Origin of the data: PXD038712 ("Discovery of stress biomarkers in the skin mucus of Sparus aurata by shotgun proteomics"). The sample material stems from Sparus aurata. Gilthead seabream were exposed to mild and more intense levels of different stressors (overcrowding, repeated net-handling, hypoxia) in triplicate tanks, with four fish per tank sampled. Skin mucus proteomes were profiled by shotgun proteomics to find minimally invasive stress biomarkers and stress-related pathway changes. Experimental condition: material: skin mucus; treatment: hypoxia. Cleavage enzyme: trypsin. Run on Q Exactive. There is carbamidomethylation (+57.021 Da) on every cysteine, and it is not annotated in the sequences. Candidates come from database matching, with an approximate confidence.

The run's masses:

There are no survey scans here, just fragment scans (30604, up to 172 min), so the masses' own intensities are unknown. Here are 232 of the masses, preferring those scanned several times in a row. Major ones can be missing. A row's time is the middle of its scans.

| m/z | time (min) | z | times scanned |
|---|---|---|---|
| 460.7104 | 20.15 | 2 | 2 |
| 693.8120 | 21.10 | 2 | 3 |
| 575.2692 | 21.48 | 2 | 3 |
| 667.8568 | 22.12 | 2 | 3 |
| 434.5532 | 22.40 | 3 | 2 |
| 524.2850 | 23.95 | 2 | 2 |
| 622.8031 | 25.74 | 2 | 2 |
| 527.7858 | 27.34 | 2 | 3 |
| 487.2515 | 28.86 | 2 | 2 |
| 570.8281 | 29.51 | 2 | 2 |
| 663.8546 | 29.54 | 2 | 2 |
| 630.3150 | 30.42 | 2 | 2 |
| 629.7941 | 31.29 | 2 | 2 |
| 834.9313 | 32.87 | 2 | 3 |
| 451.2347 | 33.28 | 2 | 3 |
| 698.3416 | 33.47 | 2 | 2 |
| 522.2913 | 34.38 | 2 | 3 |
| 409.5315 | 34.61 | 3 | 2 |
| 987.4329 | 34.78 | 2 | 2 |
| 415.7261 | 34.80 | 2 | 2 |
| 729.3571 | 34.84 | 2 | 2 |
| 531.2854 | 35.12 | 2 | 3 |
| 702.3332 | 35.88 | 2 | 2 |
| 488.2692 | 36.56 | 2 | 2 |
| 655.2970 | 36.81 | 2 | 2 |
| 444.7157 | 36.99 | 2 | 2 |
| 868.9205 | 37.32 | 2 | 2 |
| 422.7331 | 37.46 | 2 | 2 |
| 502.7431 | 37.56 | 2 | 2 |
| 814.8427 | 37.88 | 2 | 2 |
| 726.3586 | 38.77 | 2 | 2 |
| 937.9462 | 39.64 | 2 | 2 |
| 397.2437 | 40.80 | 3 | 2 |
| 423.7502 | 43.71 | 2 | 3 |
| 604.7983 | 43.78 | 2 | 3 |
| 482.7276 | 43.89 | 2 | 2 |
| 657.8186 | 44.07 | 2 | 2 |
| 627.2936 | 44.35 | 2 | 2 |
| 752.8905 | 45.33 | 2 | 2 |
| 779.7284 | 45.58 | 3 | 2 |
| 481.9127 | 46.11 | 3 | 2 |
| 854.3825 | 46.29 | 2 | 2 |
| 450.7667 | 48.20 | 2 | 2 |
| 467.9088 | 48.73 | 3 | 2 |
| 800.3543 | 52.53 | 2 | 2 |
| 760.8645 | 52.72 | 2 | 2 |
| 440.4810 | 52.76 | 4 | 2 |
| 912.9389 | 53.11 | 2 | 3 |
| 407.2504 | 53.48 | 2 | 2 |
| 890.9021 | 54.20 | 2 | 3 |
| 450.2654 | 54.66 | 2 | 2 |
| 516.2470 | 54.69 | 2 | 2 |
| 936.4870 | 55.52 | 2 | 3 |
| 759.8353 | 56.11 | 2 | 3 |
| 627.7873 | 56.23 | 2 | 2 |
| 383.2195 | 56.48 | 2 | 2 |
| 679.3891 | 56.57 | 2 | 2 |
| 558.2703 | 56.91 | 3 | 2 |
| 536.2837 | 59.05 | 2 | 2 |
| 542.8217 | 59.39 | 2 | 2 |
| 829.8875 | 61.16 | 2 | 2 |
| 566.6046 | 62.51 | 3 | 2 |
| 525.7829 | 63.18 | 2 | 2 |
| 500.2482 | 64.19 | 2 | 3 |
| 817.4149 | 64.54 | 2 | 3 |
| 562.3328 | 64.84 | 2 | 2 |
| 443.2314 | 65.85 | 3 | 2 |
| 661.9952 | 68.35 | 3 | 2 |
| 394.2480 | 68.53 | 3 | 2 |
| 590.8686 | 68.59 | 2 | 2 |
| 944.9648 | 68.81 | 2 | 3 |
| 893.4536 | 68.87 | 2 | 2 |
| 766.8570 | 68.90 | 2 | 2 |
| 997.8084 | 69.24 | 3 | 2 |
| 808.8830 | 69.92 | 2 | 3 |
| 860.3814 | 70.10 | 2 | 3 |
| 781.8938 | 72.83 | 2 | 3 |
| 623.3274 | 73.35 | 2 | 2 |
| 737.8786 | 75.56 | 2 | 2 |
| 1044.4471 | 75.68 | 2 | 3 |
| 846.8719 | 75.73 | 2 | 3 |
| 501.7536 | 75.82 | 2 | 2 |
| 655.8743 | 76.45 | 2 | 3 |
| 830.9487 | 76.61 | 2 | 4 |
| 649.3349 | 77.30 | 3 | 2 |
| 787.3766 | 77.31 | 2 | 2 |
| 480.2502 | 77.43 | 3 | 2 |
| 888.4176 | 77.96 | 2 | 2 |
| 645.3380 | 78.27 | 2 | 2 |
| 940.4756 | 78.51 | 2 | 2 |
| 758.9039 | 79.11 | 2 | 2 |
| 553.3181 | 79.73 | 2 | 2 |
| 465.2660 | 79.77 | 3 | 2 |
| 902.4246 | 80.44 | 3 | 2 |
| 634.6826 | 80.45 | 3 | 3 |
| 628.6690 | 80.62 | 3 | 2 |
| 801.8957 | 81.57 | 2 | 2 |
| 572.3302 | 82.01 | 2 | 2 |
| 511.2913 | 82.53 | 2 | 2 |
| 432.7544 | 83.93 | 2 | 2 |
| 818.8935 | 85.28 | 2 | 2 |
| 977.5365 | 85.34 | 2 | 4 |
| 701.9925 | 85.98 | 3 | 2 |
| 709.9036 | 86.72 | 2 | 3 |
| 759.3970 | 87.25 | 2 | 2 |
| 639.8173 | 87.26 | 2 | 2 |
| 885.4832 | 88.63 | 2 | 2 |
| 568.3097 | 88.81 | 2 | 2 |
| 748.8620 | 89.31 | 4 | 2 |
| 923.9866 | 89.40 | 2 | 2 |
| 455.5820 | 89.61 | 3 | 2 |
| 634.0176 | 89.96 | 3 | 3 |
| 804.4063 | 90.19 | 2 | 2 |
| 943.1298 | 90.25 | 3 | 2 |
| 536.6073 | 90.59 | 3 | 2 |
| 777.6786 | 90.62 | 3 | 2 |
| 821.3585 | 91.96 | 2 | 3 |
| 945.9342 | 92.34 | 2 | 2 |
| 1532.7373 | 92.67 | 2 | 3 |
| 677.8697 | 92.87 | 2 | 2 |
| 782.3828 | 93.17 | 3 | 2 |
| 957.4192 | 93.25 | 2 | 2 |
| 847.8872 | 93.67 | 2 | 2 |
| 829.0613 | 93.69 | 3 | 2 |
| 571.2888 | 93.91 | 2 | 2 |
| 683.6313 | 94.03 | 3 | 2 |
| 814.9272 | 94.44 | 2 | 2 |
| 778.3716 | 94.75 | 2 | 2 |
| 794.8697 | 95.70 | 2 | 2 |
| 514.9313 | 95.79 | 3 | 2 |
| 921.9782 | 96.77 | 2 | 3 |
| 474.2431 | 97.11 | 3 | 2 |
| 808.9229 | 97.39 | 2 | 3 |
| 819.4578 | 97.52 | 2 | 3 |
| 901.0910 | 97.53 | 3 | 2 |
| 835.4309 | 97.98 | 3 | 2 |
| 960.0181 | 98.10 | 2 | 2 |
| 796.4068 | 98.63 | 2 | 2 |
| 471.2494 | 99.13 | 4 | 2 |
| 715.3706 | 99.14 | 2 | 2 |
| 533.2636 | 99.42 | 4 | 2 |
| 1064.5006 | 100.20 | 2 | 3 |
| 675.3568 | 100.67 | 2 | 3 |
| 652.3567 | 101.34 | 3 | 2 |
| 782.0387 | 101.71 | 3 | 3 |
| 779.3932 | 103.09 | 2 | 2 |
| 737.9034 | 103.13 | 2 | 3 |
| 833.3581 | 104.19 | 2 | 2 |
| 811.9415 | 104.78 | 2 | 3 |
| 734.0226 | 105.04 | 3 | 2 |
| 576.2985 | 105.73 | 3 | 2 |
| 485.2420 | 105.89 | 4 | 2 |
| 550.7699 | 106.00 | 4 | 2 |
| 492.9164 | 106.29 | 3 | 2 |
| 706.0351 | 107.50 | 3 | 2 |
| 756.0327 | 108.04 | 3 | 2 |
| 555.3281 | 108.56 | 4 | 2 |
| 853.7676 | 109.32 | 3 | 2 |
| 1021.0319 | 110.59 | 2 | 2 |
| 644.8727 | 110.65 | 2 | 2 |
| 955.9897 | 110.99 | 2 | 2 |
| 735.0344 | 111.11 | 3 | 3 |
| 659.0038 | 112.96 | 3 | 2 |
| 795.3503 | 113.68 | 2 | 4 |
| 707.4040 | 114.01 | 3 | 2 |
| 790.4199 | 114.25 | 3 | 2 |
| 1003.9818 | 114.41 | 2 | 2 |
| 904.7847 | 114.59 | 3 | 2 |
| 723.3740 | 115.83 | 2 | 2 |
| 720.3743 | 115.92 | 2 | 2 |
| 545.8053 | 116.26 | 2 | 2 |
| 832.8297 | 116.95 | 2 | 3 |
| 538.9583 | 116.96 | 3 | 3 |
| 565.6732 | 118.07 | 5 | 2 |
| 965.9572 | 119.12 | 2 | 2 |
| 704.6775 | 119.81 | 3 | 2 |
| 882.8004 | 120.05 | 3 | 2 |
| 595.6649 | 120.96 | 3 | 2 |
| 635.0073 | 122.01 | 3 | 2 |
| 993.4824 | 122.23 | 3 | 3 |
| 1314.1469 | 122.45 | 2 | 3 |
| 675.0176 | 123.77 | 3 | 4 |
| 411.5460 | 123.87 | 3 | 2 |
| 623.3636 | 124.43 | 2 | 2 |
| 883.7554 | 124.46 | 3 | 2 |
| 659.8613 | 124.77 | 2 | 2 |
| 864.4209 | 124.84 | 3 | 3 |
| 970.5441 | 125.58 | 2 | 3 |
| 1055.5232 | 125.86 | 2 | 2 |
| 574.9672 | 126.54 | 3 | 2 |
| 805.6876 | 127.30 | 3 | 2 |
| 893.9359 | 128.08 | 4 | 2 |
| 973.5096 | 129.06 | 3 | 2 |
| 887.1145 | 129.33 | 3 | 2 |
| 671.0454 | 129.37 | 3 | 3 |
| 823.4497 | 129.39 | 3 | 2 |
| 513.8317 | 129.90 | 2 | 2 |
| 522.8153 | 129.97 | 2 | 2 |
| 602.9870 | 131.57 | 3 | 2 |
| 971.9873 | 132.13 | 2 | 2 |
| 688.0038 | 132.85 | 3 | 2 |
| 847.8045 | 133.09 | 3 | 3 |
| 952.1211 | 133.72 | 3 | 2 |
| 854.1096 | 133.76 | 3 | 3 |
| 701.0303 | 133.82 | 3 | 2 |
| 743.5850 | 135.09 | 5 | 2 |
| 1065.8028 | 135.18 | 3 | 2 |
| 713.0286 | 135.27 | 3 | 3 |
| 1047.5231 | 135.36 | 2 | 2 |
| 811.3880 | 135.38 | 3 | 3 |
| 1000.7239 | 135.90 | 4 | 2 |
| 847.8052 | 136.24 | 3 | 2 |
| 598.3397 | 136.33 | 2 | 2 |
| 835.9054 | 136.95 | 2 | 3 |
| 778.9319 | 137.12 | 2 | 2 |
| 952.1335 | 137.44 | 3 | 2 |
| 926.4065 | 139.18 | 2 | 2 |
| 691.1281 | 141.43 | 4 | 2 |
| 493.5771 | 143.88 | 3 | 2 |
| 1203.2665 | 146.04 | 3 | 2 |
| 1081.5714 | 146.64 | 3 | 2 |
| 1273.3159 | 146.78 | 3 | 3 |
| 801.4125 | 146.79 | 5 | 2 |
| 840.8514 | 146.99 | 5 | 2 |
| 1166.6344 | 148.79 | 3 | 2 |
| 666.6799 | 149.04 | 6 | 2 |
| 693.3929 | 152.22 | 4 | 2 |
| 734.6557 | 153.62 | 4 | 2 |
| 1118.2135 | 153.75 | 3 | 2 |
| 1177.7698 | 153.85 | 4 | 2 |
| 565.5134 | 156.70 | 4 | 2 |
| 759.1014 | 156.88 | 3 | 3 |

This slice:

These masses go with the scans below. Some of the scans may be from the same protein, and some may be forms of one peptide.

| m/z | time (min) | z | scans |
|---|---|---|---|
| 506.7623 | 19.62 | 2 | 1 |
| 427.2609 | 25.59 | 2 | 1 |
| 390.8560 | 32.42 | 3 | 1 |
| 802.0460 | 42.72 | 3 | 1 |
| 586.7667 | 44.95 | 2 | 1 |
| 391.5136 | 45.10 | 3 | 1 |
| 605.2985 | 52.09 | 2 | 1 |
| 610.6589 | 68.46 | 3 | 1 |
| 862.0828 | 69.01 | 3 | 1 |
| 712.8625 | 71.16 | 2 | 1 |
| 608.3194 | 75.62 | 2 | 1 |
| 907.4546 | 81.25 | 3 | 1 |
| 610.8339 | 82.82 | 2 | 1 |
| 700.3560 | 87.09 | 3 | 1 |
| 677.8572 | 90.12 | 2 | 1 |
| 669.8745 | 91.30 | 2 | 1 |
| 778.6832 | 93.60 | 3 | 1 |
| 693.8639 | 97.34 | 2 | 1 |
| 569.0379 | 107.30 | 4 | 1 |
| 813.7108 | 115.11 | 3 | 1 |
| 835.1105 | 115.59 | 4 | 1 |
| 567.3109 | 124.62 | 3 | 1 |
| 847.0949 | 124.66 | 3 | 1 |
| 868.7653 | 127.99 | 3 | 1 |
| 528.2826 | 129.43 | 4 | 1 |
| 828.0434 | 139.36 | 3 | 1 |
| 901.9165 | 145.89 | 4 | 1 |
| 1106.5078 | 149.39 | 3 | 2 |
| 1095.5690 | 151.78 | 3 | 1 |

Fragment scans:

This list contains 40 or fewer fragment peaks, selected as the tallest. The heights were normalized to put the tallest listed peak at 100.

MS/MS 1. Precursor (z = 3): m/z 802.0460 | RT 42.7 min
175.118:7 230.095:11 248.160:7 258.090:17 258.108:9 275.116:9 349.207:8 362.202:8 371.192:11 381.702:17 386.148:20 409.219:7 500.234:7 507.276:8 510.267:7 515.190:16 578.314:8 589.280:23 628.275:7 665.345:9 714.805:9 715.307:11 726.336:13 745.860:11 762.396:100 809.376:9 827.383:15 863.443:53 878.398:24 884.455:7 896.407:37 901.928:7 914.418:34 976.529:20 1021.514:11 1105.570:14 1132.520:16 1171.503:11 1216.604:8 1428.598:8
Peak identities: y8 762.396; y9 863.443; b9-H2O 896.407; b9 914.418; y10 976.529; internal-PCQ 386.148; y8++ 381.702; internal-PC 258.090; internal-PCQE 515.190; b8 827.383; y11 1105.570; b7 726.336; y14++ 745.860; internal-QEL 371.192; internal-PC-CO 230.095; b11 1171.503; b13++ 13C 715.307; b13++ 714.805; y7 665.345; internal-QE 258.108; b8-H2O 809.376; y3 349.207; b13 1428.598; y12-NH3 1216.604; y6 578.314; y5 507.276; y2 248.160; internal-PCQEL 628.275; b5 510.267; b4 409.219
Rank 1: ALSHTSETSPCQELTPSASATTK (prob. 0.99)
From: Cordon-bleu WH2 repeat protein like 1 (COBLL1, A0A671XJD6)

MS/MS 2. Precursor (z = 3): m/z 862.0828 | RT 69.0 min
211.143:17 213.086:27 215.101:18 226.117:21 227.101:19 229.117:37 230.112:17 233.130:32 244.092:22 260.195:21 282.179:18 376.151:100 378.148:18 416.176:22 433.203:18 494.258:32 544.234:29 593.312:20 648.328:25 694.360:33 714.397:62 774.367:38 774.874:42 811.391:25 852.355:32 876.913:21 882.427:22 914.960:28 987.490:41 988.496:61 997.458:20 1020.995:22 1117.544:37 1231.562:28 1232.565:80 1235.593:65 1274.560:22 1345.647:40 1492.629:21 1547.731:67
Peak identities: y14 1547.731; y11 1235.593; y14++ 13C 774.874; y14++ 774.367; y6 694.360; internal-PDPLA 494.258; b5 544.234; y17++ 914.960; b4 416.176; y19++ 1020.995; y5 593.312; internal-PLA 282.179
Rank 1: TADQQPDPLAPQSPELSDTPHSPR (prob. 0.90)
From: Ubiquitin carboxyl-terminal hydrolase (USP10, A0A671XR58)

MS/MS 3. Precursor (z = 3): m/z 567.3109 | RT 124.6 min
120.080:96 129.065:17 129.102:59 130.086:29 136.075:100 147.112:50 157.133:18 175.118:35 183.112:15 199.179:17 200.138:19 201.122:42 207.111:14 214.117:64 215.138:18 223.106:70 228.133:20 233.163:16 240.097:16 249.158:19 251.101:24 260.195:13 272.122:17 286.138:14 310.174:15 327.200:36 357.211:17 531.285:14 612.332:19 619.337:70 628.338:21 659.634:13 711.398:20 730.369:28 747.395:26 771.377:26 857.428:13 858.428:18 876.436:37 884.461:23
Peak identities: y6 619.337; b2 214.117; y1-H2O 129.102; y1 147.112; y8 876.436; b3 327.200; y1-NH3 130.086; y7-NH3 730.369; y7 747.395; b7 711.398; b6 612.332; y8-H2O 858.428; y3-NH3 357.211; internal-GDV 272.122; y6++ 310.174; internal-IGD 286.138; y2 260.195
Rank 1: VNIIGDVIEQGSTNLK (prob. 0.99)
From: Adducin 3 (gamma) a (ADD3, A0A671W637)

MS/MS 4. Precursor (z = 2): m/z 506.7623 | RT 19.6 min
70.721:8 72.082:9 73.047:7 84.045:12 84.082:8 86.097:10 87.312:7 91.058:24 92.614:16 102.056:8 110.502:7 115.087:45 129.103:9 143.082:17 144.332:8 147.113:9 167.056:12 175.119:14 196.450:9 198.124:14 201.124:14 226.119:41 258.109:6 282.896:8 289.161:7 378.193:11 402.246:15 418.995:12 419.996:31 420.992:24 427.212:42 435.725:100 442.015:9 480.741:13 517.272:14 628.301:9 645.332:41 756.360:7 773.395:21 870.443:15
Peak identities: y7++ 435.725; a2 115.087; y7-NH3++ 427.212; y5 645.332; internal-PQ 226.119; y6 773.395; b2 143.082; y3 402.246; y7 870.443; internal-PQ-CO 198.124; y1 175.119; y4 517.272; immonium Q-NH3 84.045; y6-H2O++ 378.193; immonium L/I 86.097; y5-NH3 628.301; y6-NH3 756.360; y2 289.161
Rank 1: AAPQQDLNR (prob. 0.99)
From: Keratin 15 (krt94, A0A671TYG4) (or a close relative)

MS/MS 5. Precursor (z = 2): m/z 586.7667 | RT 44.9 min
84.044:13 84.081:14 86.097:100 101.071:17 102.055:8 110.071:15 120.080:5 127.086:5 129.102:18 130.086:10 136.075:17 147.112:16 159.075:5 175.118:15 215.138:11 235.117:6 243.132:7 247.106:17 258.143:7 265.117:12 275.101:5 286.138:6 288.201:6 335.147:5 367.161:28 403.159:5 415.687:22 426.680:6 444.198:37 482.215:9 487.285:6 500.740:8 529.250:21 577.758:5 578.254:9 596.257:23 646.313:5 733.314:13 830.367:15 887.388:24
Peak identities: immonium L/I 86.097; y7++ 444.198; y5++ 367.161; y7 887.388; y4 596.257; y6++ 415.687; y9++ 529.250; immonium H 110.071; y1 175.118; y6 830.367; y5 733.314; y3 482.215; precursor-NH3++ 578.254; y8++ 500.740; a3 258.143; internal-PH 235.117; b3 286.138; immonium F 120.080; y2 335.147; precursor-H2O++ 577.758
Rank 1: DGLGPHNFCR (prob. 0.99)
From: trypsin (LOC115596837, A0A671WY39)

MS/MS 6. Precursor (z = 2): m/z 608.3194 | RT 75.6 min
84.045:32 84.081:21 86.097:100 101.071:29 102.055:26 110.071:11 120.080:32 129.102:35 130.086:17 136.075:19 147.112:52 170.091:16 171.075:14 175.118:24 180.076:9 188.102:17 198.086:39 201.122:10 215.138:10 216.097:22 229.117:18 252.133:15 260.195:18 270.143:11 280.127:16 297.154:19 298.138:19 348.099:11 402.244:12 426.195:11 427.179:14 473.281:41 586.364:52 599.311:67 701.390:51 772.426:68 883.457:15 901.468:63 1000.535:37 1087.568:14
Peak identities: immonium L/I 86.097; y7 772.426; precursor-H2O++ 599.311; y8 901.468; y5 586.364; y6 701.390; y4 473.281; b2-H2O 198.086; y9 1000.535; immonium E-H2O 84.045; a1 101.071; immonium E 102.055; y1 175.118; b2 216.097; b3-NH3 298.138; b3-H2O 297.154; internal-VE 229.117; a2 188.102; y8-H2O 883.457; y10 1087.568; b4-NH3 427.179; y3 402.244; b4-H2O 426.195; internal-VE-CO 201.122
Rank 1: QSVEADIANLR (prob. 0.99)
From: Keratin 15 (krt94, A0A671TYG4) (or a close relative)

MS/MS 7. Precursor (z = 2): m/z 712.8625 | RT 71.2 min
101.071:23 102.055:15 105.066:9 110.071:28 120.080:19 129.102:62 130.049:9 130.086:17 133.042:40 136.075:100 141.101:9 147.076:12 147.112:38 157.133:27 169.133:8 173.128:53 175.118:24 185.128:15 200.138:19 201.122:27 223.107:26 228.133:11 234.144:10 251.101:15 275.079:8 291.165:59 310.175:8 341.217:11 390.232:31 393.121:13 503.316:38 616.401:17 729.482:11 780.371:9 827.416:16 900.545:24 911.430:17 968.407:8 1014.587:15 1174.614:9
Peak identities: immonium Y 136.075; y1-H2O 129.102; y3 291.165; immonium C(cam) 133.042; y1 147.112; y5 503.316; y4 390.232; a2 223.107; y9 900.545; internal-NL-CO 200.138; y6 616.401; y1-NH3 130.086; y10 1014.587; b2 251.101; b3-H2O 393.121; y7 729.482; internal-NLI 341.217; internal-NL 228.133; y2 234.144; y11 1174.614; internal-CN 275.079
Rank 1: YSCNGNLILVGSK (prob. 0.99)
From: C3/C5 convertase (LOC115594248, A0A671VFB9)

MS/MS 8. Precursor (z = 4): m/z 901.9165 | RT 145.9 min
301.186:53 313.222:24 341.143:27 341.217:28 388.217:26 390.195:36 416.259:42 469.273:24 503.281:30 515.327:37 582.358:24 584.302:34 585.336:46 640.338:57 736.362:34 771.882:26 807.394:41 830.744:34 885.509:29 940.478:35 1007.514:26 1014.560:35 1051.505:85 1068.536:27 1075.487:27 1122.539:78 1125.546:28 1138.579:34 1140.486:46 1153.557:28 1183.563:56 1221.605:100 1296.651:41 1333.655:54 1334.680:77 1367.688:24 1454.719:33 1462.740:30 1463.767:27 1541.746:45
Peak identities: y20++ 1051.505; y5 640.338; y10 1183.563; y14 1541.746; y11 1296.651; y3 390.195; y8 940.478; y13 1454.719; y4 503.281; y22++ 1153.557; y9 1068.536; y12 1367.688
Rank 1: TVSSGFGGGSGFGGGSGFGGGFELSSALDQSNVHLNEK (prob. 0.90)
From: Keratin 15 (krt94, A0A671TYG4) (or a close relative)

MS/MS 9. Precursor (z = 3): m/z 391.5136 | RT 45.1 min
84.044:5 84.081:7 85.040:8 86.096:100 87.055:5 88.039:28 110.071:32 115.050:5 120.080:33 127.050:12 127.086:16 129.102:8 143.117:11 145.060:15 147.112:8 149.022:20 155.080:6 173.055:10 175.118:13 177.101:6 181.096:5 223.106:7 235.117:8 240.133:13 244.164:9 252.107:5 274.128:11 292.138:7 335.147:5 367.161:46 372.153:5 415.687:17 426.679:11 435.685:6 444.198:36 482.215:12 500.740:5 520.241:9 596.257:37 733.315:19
The same neutral mass as scan 5, at another charge and at about the same time. Shared peaks include that scan's y2, y3, y4, y5, y5++, y6++, y7++ and y8++.
Peak identities: immonium L/I 86.096; y5++ 367.161; y4 596.257; y7++ 444.198; immonium F 120.080; immonium H 110.071; a1 88.039; y5 733.315; y6++ 415.687; internal-GP-CO 127.086; a2 145.060; y1 175.118; y3 482.215; b2 173.055; internal-PH 235.117; internal-GPH 292.138; y7-NH3++ 435.685; internal-GP 155.080; y8++ 500.740; y2 335.147; immonium N 87.055; internal-HN 252.107
Rank 1: DGLGPHNFCR (prob. 0.99)
From: trypsin (LOC115596837, A0A671WY39)

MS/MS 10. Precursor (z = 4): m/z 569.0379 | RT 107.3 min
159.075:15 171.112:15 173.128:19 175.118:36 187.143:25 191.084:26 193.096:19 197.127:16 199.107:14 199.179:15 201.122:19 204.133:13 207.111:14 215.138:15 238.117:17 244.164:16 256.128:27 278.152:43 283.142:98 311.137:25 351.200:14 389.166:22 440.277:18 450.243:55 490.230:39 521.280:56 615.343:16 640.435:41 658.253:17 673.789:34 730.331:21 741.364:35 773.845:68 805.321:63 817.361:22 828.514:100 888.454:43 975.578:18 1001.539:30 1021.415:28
Peak identities: b7 805.321; y2 278.152; y8 888.454; y4 490.230; y9 1001.539; internal-GPT 256.128; a2 193.096; internal-GPT-H2O 238.117; b6 658.253
Rank 1: GYEHGNFVGPTIIGNVKPDMK (prob. 0.90)
From: a variant or close relative of Methylmalonate-semialdehyde/malonate-semialdehyde dehydrogenase [acylating], mitochondrial (ALDH6A1, A0A671YPH3)

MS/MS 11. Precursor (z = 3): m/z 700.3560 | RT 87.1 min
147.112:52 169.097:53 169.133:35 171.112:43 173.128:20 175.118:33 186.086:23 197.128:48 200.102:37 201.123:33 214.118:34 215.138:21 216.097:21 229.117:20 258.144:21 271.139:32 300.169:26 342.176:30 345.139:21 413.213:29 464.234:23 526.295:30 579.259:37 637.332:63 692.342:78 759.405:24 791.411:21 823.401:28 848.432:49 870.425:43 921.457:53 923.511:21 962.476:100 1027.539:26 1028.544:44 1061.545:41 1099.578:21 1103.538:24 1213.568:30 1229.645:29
Peak identities: y9 962.476; y6 692.342; internal-PA 169.097; y1 147.112; y8 848.432; internal-LT-H2O 197.128; b9 870.425; internal-AV 171.112; y10 1061.545; y5 579.259; internal-AQ 200.102; b3 214.118; internal-ID-CO 201.123; internal-AAQ 271.139; b6 526.295; b4 342.176; b5 413.213; y4 464.234; internal-TDQ 345.139; internal-LT 215.138; y7 791.411; internal-ID 229.117
Rank 1: AAAQALTDQPAVNGVIDDTTK (prob. 0.99)
From: a variant or close relative of Dihydrolipoyllysine-residue succinyltransferase component of 2-oxoglutarate dehydrogenase complex, mitochondrial (DLST, A0A671U1B9)

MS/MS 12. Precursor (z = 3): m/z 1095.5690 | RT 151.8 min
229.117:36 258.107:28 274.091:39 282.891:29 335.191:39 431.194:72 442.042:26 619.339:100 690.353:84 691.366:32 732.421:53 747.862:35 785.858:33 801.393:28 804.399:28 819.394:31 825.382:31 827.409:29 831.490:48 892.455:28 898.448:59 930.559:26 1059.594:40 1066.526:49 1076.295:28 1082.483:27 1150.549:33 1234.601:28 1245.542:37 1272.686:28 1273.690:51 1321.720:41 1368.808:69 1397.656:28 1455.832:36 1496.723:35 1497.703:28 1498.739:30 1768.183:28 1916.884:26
Peak identities: y6 619.339; b4 431.194; y13 1368.808; y7 732.421; y8 831.490; y10 1059.594; y3 335.191; internal-LD 229.117; y14 1455.832; b14 1496.723; b9 892.455; b13 1397.656; y9 930.559; b18 1916.884
Rank 1: AMLDPPPGLNNNYVTTMSPLVEVVLGNISTK (prob. 0.90)
From: MET transcriptional regulator MACC1 (MACC1, A0A671ULI9)

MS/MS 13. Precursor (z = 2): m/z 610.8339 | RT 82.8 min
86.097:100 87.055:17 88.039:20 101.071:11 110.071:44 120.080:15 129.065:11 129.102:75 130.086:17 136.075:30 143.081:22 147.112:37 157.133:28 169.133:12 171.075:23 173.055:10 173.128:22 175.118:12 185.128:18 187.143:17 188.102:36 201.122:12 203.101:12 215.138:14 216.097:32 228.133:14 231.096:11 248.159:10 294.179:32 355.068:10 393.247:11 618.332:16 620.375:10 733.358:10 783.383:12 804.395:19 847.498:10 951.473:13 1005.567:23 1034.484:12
Peak identities: immonium L/I 86.097; y1-H2O 129.102; y1 147.112; a2 188.102; b2 216.097; y2 294.179; y9 1005.567; y1-NH3 130.086; a1 87.055; immonium F 120.080; y3 393.247; y7 847.498; y5 620.375
Rank 1: NTGTNLNLVFK (prob. 0.99)
From: C3/C5 convertase (LOC115594248, A0A671VFB9)
Looks chimeric with: ALTEADGLSWR, 2+, precursor 609.81. Ions: y1 175.118; b2 185.128; y5 618.332; y6 733.358; y7 804.395; y9 1034.484

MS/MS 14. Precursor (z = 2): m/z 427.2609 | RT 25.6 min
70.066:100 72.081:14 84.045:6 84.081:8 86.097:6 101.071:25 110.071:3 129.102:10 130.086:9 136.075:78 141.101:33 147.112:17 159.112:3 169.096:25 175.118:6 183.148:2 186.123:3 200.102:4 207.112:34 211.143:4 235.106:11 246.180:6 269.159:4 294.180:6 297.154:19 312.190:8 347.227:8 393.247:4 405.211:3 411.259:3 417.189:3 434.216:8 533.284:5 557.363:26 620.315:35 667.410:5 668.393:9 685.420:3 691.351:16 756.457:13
Peak identities: immonium P 70.066; a2 141.101; y5 557.363; b2 169.096; immonium Q 101.071; b3 297.154; y1 147.112; immonium V 72.081; y7 756.457; y1-H2O 129.102; y1-NH3 130.086; y6-NH3 668.393; immonium K-NH3 84.081; internal-PLT 312.190; y3 347.227; y2 246.180; immonium L/I 86.097; immonium Q-NH3 84.045; internal-PLT-H2O 294.180; y6-H2O 667.410; internal-PL 211.143; a3 269.159; internal-AQ 200.102; y6 685.420; internal-PLTV 411.259; internal-PL-CO 183.148
Rank 1: PAQPLTVK (prob. 0.90)
From: Phosphatidylethanolamine binding protein 1 (pebp1, A0A671XG20)
Looks chimeric with: YASVCVR, 2+, precursor 427.71. Ions: y1 175.118; b2 235.106; y3 434.216; y4 533.284; y5 620.315; y6 691.351

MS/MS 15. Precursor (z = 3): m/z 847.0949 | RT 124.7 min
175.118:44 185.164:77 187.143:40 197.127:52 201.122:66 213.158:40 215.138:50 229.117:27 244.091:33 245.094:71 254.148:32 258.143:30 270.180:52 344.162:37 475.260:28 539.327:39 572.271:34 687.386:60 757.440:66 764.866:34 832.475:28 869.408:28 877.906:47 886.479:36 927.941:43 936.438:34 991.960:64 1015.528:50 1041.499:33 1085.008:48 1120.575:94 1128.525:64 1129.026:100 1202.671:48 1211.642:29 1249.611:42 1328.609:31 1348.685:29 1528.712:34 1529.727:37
Peak identities: y21++ 1120.575; y7 757.440; y9 1015.528; a2 215.138; y8 886.479; b9 936.438; internal-GAD 244.091; internal-GPV 254.148; b13 1328.609; y2-H2O 258.143; y11 1211.642
Rank 1: ELGADHVVDYTAGPVEEPLSALEK (prob. 0.90)
From: NAD(P)H oxidoreductase RTN4IP1, mitochondrial (RTN4IP1, A0A671VTY9)

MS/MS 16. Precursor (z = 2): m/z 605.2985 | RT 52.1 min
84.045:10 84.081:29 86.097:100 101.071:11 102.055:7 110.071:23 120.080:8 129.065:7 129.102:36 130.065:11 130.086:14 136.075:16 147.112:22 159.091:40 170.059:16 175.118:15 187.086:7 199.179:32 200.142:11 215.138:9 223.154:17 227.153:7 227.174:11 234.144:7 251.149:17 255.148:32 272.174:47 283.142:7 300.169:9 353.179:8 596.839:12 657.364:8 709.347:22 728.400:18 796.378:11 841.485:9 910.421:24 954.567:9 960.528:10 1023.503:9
Peak identities: immonium L/I 86.097; a2 272.174; immonium W 159.091; y1-H2O 129.102; immonium K-NH3 84.081; y8 910.421; y6 709.347; y1 147.112; immonium Y 136.075; y1-NH3 130.086; y7 796.378; y9 1023.503; b2 300.169
Rank 1: WLNSPNSYTK (prob. 0.99)
From: Adducin 3 (gamma) a (ADD3, A0A671W637)

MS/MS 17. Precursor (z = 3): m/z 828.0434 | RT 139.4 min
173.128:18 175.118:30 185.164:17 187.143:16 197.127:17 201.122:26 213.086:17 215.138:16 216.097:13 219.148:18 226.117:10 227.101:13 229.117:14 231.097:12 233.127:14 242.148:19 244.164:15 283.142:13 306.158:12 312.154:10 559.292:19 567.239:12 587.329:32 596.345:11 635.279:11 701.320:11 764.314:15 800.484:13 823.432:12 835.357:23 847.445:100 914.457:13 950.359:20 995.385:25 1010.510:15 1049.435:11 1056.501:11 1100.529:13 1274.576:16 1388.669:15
Peak identities: y7 847.445; y5 587.329; y1 175.118; b6 559.292; y8 1010.510; b3 216.097
Rank 1: AGSMLVYNCPESYYPYPAMIR (prob. 0.90)
From: C3/C5 convertase (LOC115594248, A0A671VFB9)

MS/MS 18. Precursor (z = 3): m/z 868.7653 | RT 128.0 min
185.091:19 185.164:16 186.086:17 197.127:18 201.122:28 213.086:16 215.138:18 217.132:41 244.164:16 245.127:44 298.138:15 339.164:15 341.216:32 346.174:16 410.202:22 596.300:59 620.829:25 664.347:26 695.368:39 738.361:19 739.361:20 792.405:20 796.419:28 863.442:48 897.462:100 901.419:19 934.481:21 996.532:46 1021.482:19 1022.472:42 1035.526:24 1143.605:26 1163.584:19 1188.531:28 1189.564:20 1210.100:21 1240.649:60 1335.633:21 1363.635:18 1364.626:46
Peak identities: nothing assigned
Rank 1: unassigned

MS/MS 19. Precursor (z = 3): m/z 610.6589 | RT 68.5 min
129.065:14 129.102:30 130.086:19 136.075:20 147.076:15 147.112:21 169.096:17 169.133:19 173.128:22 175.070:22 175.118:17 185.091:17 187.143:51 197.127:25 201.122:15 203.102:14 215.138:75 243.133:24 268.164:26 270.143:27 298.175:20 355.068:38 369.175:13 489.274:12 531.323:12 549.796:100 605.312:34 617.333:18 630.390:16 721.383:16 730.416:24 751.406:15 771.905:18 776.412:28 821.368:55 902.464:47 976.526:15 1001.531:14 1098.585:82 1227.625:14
Peak identities: y10++ 549.796; y10 1098.585; internal-LT 215.138; internal-LT-CO 187.143; y8 902.464; y11-H2O++ 605.312; y1-H2O 129.102; b3-H2O 270.143; internal-PV 197.127; internal-LE 243.133; y6 730.416; internal-SL-CO 173.128; b2 175.070; y1 147.112; internal-PV-CO 169.133; y1-NH3 130.086; y14++ 771.905; y5 617.333; internal-TT-H2O 185.091; y13++ 721.383; internal-SL 201.122; a2 147.076; y11 1227.625; y9 1001.531; internal-TT 203.102; internal-PVGD 369.175; y4 489.274
Rank 1: SSLTTLEPVGDIQEGRK (prob. 0.99)
From: C3/C5 convertase (LOC115594248, A0A671VFB9)

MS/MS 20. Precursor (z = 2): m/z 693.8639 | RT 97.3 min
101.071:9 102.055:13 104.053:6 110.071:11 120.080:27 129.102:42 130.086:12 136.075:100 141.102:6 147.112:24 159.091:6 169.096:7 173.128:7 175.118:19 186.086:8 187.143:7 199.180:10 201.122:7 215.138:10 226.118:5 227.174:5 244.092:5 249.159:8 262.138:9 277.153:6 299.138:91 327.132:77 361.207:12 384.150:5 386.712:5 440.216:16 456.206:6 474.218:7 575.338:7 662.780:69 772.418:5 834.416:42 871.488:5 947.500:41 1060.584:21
Peak identities: immonium Y 136.075; a2 299.138; b2 327.132; y8 834.416; y1-H2O 129.102; y9 947.500; y1 147.112; y10 1060.584; b3 440.216; y3 361.207; y1-NH3 130.086; internal-TI 215.138; internal-IL-CO 199.180; y2 262.138; internal-YI-CO 249.159; internal-TI-CO 187.143; y5 575.338; internal-YI 277.153; internal-IL 227.174
Rank 1: YYILGSDTIVDK (prob. 0.99)
From: Heterogeneous nuclear ribonucleoprotein U (HNRNPU, A0A671WKQ2)

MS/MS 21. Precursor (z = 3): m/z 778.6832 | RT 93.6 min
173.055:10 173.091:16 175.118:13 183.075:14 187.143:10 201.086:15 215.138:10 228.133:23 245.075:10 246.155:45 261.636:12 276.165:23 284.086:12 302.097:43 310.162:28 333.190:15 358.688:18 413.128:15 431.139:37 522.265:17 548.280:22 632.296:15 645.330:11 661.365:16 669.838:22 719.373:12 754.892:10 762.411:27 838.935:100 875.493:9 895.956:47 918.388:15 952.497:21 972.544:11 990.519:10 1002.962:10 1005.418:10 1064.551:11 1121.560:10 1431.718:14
Peak identities: y6 762.411; y4 548.280; a2 173.091; y5 661.365; y2 333.190; b2 201.086; b2-H2O 183.075; y17++ 1002.962; y8 990.519; y7 875.493
Rank 1: EAEPYDHSVDNSDLTLSQWK (prob. 0.90)
From: mitogen-activated protein kinase (MAPK12, A0A671TJN3)

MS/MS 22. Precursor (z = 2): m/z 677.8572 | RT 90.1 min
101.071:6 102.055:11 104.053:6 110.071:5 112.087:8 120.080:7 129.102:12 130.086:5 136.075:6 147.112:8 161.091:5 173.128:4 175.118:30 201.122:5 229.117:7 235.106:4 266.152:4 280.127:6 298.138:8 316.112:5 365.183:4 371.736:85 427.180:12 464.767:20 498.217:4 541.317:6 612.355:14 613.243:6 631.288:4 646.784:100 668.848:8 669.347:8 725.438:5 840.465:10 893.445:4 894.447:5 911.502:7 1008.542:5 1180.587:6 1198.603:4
Peak identities: y6++ 371.736; y1 175.118; y8++ 464.767; y5-NH3 612.355; b4 427.180; immonium E 102.055; y7-NH3 840.465; precursor-NH3++ 669.347; immonium R-NH3 112.087; b3 298.138; precursor-H2O++ 668.848; y8-NH3 911.502; internal-VE 229.117; b11 1180.587; b3-H2O 280.127; immonium Q 101.071; b6 613.243; y4-NH3 541.317; internal-VE-CO 201.122; y6-NH3 725.438; internal-EAD 316.112; b5 498.217
Rank 1: (-17.03)-QSVEADIANLRR (prob. 0.90)
From: Keratin 15 (krt94, A0A671TYG4) (or a close relative)

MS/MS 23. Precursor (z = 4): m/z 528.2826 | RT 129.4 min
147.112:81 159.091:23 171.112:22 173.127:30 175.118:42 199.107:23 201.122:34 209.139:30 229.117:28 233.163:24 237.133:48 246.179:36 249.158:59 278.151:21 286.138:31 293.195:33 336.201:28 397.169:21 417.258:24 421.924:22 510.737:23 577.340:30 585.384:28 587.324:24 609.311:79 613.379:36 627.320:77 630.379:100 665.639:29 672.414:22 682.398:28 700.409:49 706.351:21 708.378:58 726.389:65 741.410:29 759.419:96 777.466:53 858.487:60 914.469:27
Peak identities: y1 147.112; b6 700.409; b5 613.379; internal-LGD 286.138; a5 585.384; b6-H2O 682.398; y8 914.469; b3 417.258; a2 233.163; a6 672.414; y2 278.151
Rank 1: LFRPVSPEGNVHTLGDLMK (prob. 0.90)
From: Autophagy protein 5 (ATG5, A0A671VL00)

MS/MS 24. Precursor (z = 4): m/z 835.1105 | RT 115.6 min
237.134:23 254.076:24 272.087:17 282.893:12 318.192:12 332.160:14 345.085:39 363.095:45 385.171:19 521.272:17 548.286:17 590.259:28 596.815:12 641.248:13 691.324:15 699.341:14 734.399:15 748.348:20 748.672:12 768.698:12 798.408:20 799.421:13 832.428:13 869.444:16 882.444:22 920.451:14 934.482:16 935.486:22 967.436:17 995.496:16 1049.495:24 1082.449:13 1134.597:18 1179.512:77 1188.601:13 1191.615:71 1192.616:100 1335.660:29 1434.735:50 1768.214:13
Peak identities: y10 1179.512; y10++ 590.259; b9 798.408; y8 967.436; b10 869.444; y6 691.324; b8 699.341; y9 1082.449
Rank 1: AAAGQSVNVAVNDEADDWETDPDFENDVSEK (prob. 0.60)
From: Cortactin (CTTN, A0A671XRS5), if the peptide is right

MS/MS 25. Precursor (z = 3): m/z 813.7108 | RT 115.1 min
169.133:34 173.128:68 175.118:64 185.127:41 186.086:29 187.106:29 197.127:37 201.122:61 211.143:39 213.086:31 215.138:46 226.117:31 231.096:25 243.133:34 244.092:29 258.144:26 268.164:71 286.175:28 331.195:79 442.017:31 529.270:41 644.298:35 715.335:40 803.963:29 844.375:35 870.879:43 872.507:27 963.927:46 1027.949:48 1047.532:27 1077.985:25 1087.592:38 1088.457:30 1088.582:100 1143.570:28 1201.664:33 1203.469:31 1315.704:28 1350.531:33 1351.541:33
Peak identities: b3-H2O 268.164; y1 175.118; y17++ 1027.949; b2 185.127; y4 529.270; y6 715.335; y7 844.375; y5 644.298; y11 13C 1351.541; y11 1350.531; y10 1203.469; b3 286.175
Rank 1: LATVESVFNKFDDEEADEQPR (prob. 0.90)
From: RNA binding motif protein 25 (RBM25, A0A671YLF9)

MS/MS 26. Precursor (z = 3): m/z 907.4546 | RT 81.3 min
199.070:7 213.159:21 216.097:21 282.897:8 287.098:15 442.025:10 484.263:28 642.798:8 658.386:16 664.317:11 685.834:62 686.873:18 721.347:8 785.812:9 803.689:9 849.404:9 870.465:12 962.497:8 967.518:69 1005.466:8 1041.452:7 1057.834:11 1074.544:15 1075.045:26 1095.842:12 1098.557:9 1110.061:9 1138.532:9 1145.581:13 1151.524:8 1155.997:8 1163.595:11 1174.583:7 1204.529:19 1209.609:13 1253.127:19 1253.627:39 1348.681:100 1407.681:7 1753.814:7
Peak identities: y8 967.518; y12++ 685.834; y25++ 13C 1253.627; y8++ 484.263; y20++ 13C 1075.045; b2 216.097; y25++ 1253.127; y5 658.386; y20++ 1074.544; y22++ 1145.581; y7 870.465; y9 1098.557; y21++ 1110.061; b2-NH3 199.070; b19 1753.814; b16 1407.681
Rank 1: SQSGAAAPRPPGTTAGSQMPPDLLEQR (prob. 0.90)
From: LSM14A mRNA processing body assembly factor b (LSM14A, A0A671XC18)

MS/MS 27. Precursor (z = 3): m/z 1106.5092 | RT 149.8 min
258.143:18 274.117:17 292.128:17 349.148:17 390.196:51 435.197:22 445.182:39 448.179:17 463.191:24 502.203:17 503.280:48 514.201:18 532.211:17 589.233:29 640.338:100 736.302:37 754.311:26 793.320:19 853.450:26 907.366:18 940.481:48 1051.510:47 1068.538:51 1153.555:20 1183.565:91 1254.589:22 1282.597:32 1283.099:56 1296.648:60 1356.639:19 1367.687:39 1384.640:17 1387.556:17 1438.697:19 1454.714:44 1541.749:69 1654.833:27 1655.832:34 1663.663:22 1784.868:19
Against scan 8, this peptide measures about 287.13 Da lighter. The peaks in common include that scan's y9, y10, y11, y12, y13, y14, y20++ and y22++.
Peak identities: y5 640.338; y10 1183.565; y14 1541.749; y11 1296.648; y26++ 13C 1283.099; y3 390.196; y9 1068.538; y4 503.280; y8 940.481; y20++ 1051.510; y13 1454.714; y12 1367.687; b6-H2O 445.182; b9-H2O 736.302; y15 13C 1655.832; y26++ 1282.597; b8-H2O 589.233; y15 1654.833; b9 754.311; y7 853.450; b6 463.191; b20 1663.663; a6 435.197; y22++ 1153.555; b10-H2O 793.320; b12-H2O 907.366; y2-H2O 258.143; b3-H2O 274.117; b4 349.148; b7-H2O 532.211; b3 292.128; y28++ 1384.640; b18 1387.556
Rank 1: SGFGGGSGFGGGSGFGGGFELSSALDQSNVHLNEK (prob. 0.99)
From: Keratin 15 (krt94, A0A671TYG4) (or a close relative)

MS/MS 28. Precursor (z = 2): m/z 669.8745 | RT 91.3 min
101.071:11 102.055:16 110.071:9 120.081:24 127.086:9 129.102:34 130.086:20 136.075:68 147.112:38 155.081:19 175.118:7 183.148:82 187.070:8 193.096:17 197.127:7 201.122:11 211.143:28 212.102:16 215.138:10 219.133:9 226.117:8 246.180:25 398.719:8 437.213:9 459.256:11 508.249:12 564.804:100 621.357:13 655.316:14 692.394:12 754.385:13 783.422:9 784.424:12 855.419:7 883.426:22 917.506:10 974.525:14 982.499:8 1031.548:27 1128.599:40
Peak identities: y11++ 564.804; a2 183.148; y11 1128.599; y1 147.112; y1-H2O 129.102; b2 211.143; y10 1031.548; y2 246.180; immonium F 120.081; y1-NH3 130.086; internal-PG 155.081; internal-PGG 212.102; immonium E 102.055; y9 974.525; y5 621.357; y6 692.394; internal-PGGPQA 508.249; immonium Q 101.071; y8++ 459.256; y8 917.506; internal-PG-CO 127.086; internal-PGGPQ 437.213; internal-PQ 226.117
Rank 1: PLPGGPQAFVEVK (prob. 0.99)
From: Ubiquitin carboxyl-terminal hydrolase (USP10, A0A671XR58)

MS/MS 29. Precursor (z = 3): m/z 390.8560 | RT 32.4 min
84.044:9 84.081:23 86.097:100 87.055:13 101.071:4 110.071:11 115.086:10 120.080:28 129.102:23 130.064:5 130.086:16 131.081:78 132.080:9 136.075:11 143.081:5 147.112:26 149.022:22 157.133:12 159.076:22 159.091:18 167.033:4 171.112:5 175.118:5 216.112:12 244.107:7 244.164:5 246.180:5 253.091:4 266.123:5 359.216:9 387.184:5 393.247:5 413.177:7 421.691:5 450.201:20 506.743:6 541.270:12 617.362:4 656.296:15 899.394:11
Peak identities: immonium L/I 86.097; a2 131.081; y1 147.112; y1-H2O 129.102; immonium K-NH3 84.081; b2 159.076; y7++ 450.201; immonium W 159.091; y1-NH3 130.086; y5 656.296; internal-GW-CO 216.112; y4 541.270; y7 899.394; immonium H 110.071; immonium E-H2O 84.044; internal-GW 244.107; y6-NH3++ 413.177; y8++ 506.743; y6++ 421.691; y3-NH3 387.184; a3 244.164; internal-HQ 266.123; internal-LG 171.112; internal-DH 253.091; immonium Q 101.071
Rank 1: SALGWDHQEK (prob. 0.99)
From: Cortactin (CTTN, A0A671XRS5)

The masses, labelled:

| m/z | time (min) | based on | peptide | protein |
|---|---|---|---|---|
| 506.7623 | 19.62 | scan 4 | AAPQQDLNR | krt94 (or a close relative) |
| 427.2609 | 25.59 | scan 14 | PAQPLTVK | pebp1 |
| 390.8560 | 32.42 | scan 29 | SALGWDHQEK | CTTN |
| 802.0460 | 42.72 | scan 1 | ALSHTSETSPCQELTPSASATTK | COBLL1 |
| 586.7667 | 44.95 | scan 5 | DGLGPHNFCR | trypsin (A0A671WY39) |
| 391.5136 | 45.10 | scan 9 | DGLGPHNFCR | trypsin (A0A671WY39) |
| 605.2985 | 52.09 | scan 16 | WLNSPNSYTK | ADD3 |
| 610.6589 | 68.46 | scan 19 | SSLTTLEPVGDIQEGRK | C3/C5 convertase (A0A671VFB9) |
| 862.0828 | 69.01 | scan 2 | TADQQPDPLAPQSPELSDTPHSPR | USP10 |
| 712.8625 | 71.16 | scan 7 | YSCNGNLILVGSK | C3/C5 convertase (A0A671VFB9) |
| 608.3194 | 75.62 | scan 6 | QSVEADIANLR | krt94 (or a close relative) |
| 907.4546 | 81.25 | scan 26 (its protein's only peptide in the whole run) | SQSGAAAPRPPGTTAGSQMPPDLLEQR | LSM14A (rests on one peptide) |
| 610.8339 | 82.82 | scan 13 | NTGTNLNLVFK | C3/C5 convertase (A0A671VFB9) |
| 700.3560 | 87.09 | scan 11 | AAAQALTDQPAVNGVIDDTTK | a variant or close relative of DLST |
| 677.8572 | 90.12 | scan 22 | (-17.03)-QSVEADIANLRR | krt94 (or a close relative) |
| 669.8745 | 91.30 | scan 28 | PLPGGPQAFVEVK | USP10 |
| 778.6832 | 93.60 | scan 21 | EAEPYDHSVDNSDLTLSQWK | MAPK12 |
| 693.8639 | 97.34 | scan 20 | YYILGSDTIVDK | HNRNPU |
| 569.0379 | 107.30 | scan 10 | GYEHGNFVGPTIIGNVKPDMK | a variant or close relative of ALDH6A1 |
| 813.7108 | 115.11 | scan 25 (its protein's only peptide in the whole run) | LATVESVFNKFDDEEADEQPR | RBM25 (rests on one peptide) |
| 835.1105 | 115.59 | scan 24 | AAAGQSVNVAVNDEADDWETDPDFENDVSEK (uncertain) | CTTN, if the peptide is right |
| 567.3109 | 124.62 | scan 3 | VNIIGDVIEQGSTNLK | ADD3 |
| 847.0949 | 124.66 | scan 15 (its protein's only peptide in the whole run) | ELGADHVVDYTAGPVEEPLSALEK | RTN4IP1 (rests on one peptide) |
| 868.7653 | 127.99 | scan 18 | unlabelled | - |
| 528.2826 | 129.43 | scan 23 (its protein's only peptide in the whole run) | LFRPVSPEGNVHTLGDLMK | ATG5 (rests on one peptide) |
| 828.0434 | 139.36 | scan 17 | AGSMLVYNCPESYYPYPAMIR | C3/C5 convertase (A0A671VFB9) |
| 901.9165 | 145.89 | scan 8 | TVSSGFGGGSGFGGGSGFGGGFELSSALDQSNVHLNEK | krt94 (or a close relative) |
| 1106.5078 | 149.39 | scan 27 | SGFGGGSGFGGGSGFGGGFELSSALDQSNVHLNEK | krt94 (or a close relative) |
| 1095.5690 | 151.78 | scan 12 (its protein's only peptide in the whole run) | AMLDPPPGLNNNYVTTMSPLVEVVLGNISTK | MACC1 (rests on one peptide) |

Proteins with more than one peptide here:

- Scans 2 and 28: 2 peptides of Ubiquitin carboxyl-terminal hydrolase (USP10, A0A671XR58). These scans cover residues 288-311 and 415-427 of its 869 residues.
- Scans 3 and 16: 2 peptides of Adducin 3 (gamma) a (ADD3, A0A671W637). These scans cover residues 192-207 and 440-449 of its 684 residues.
- Scans 4, 6, 8, 22 and 27: 5 peptides of Keratin 15 (krt94, A0A671TYG4). These scans cover residues 50-87, 183-194 and 245-253 of its 416 residues.
- Scans 7, 13, 17 and 19: 4 peptides of C3/C5 convertase (LOC115594248, A0A671VFB9). These scans cover residues 47-67, 179-191, 230-246 and 336-346 of its 756 residues.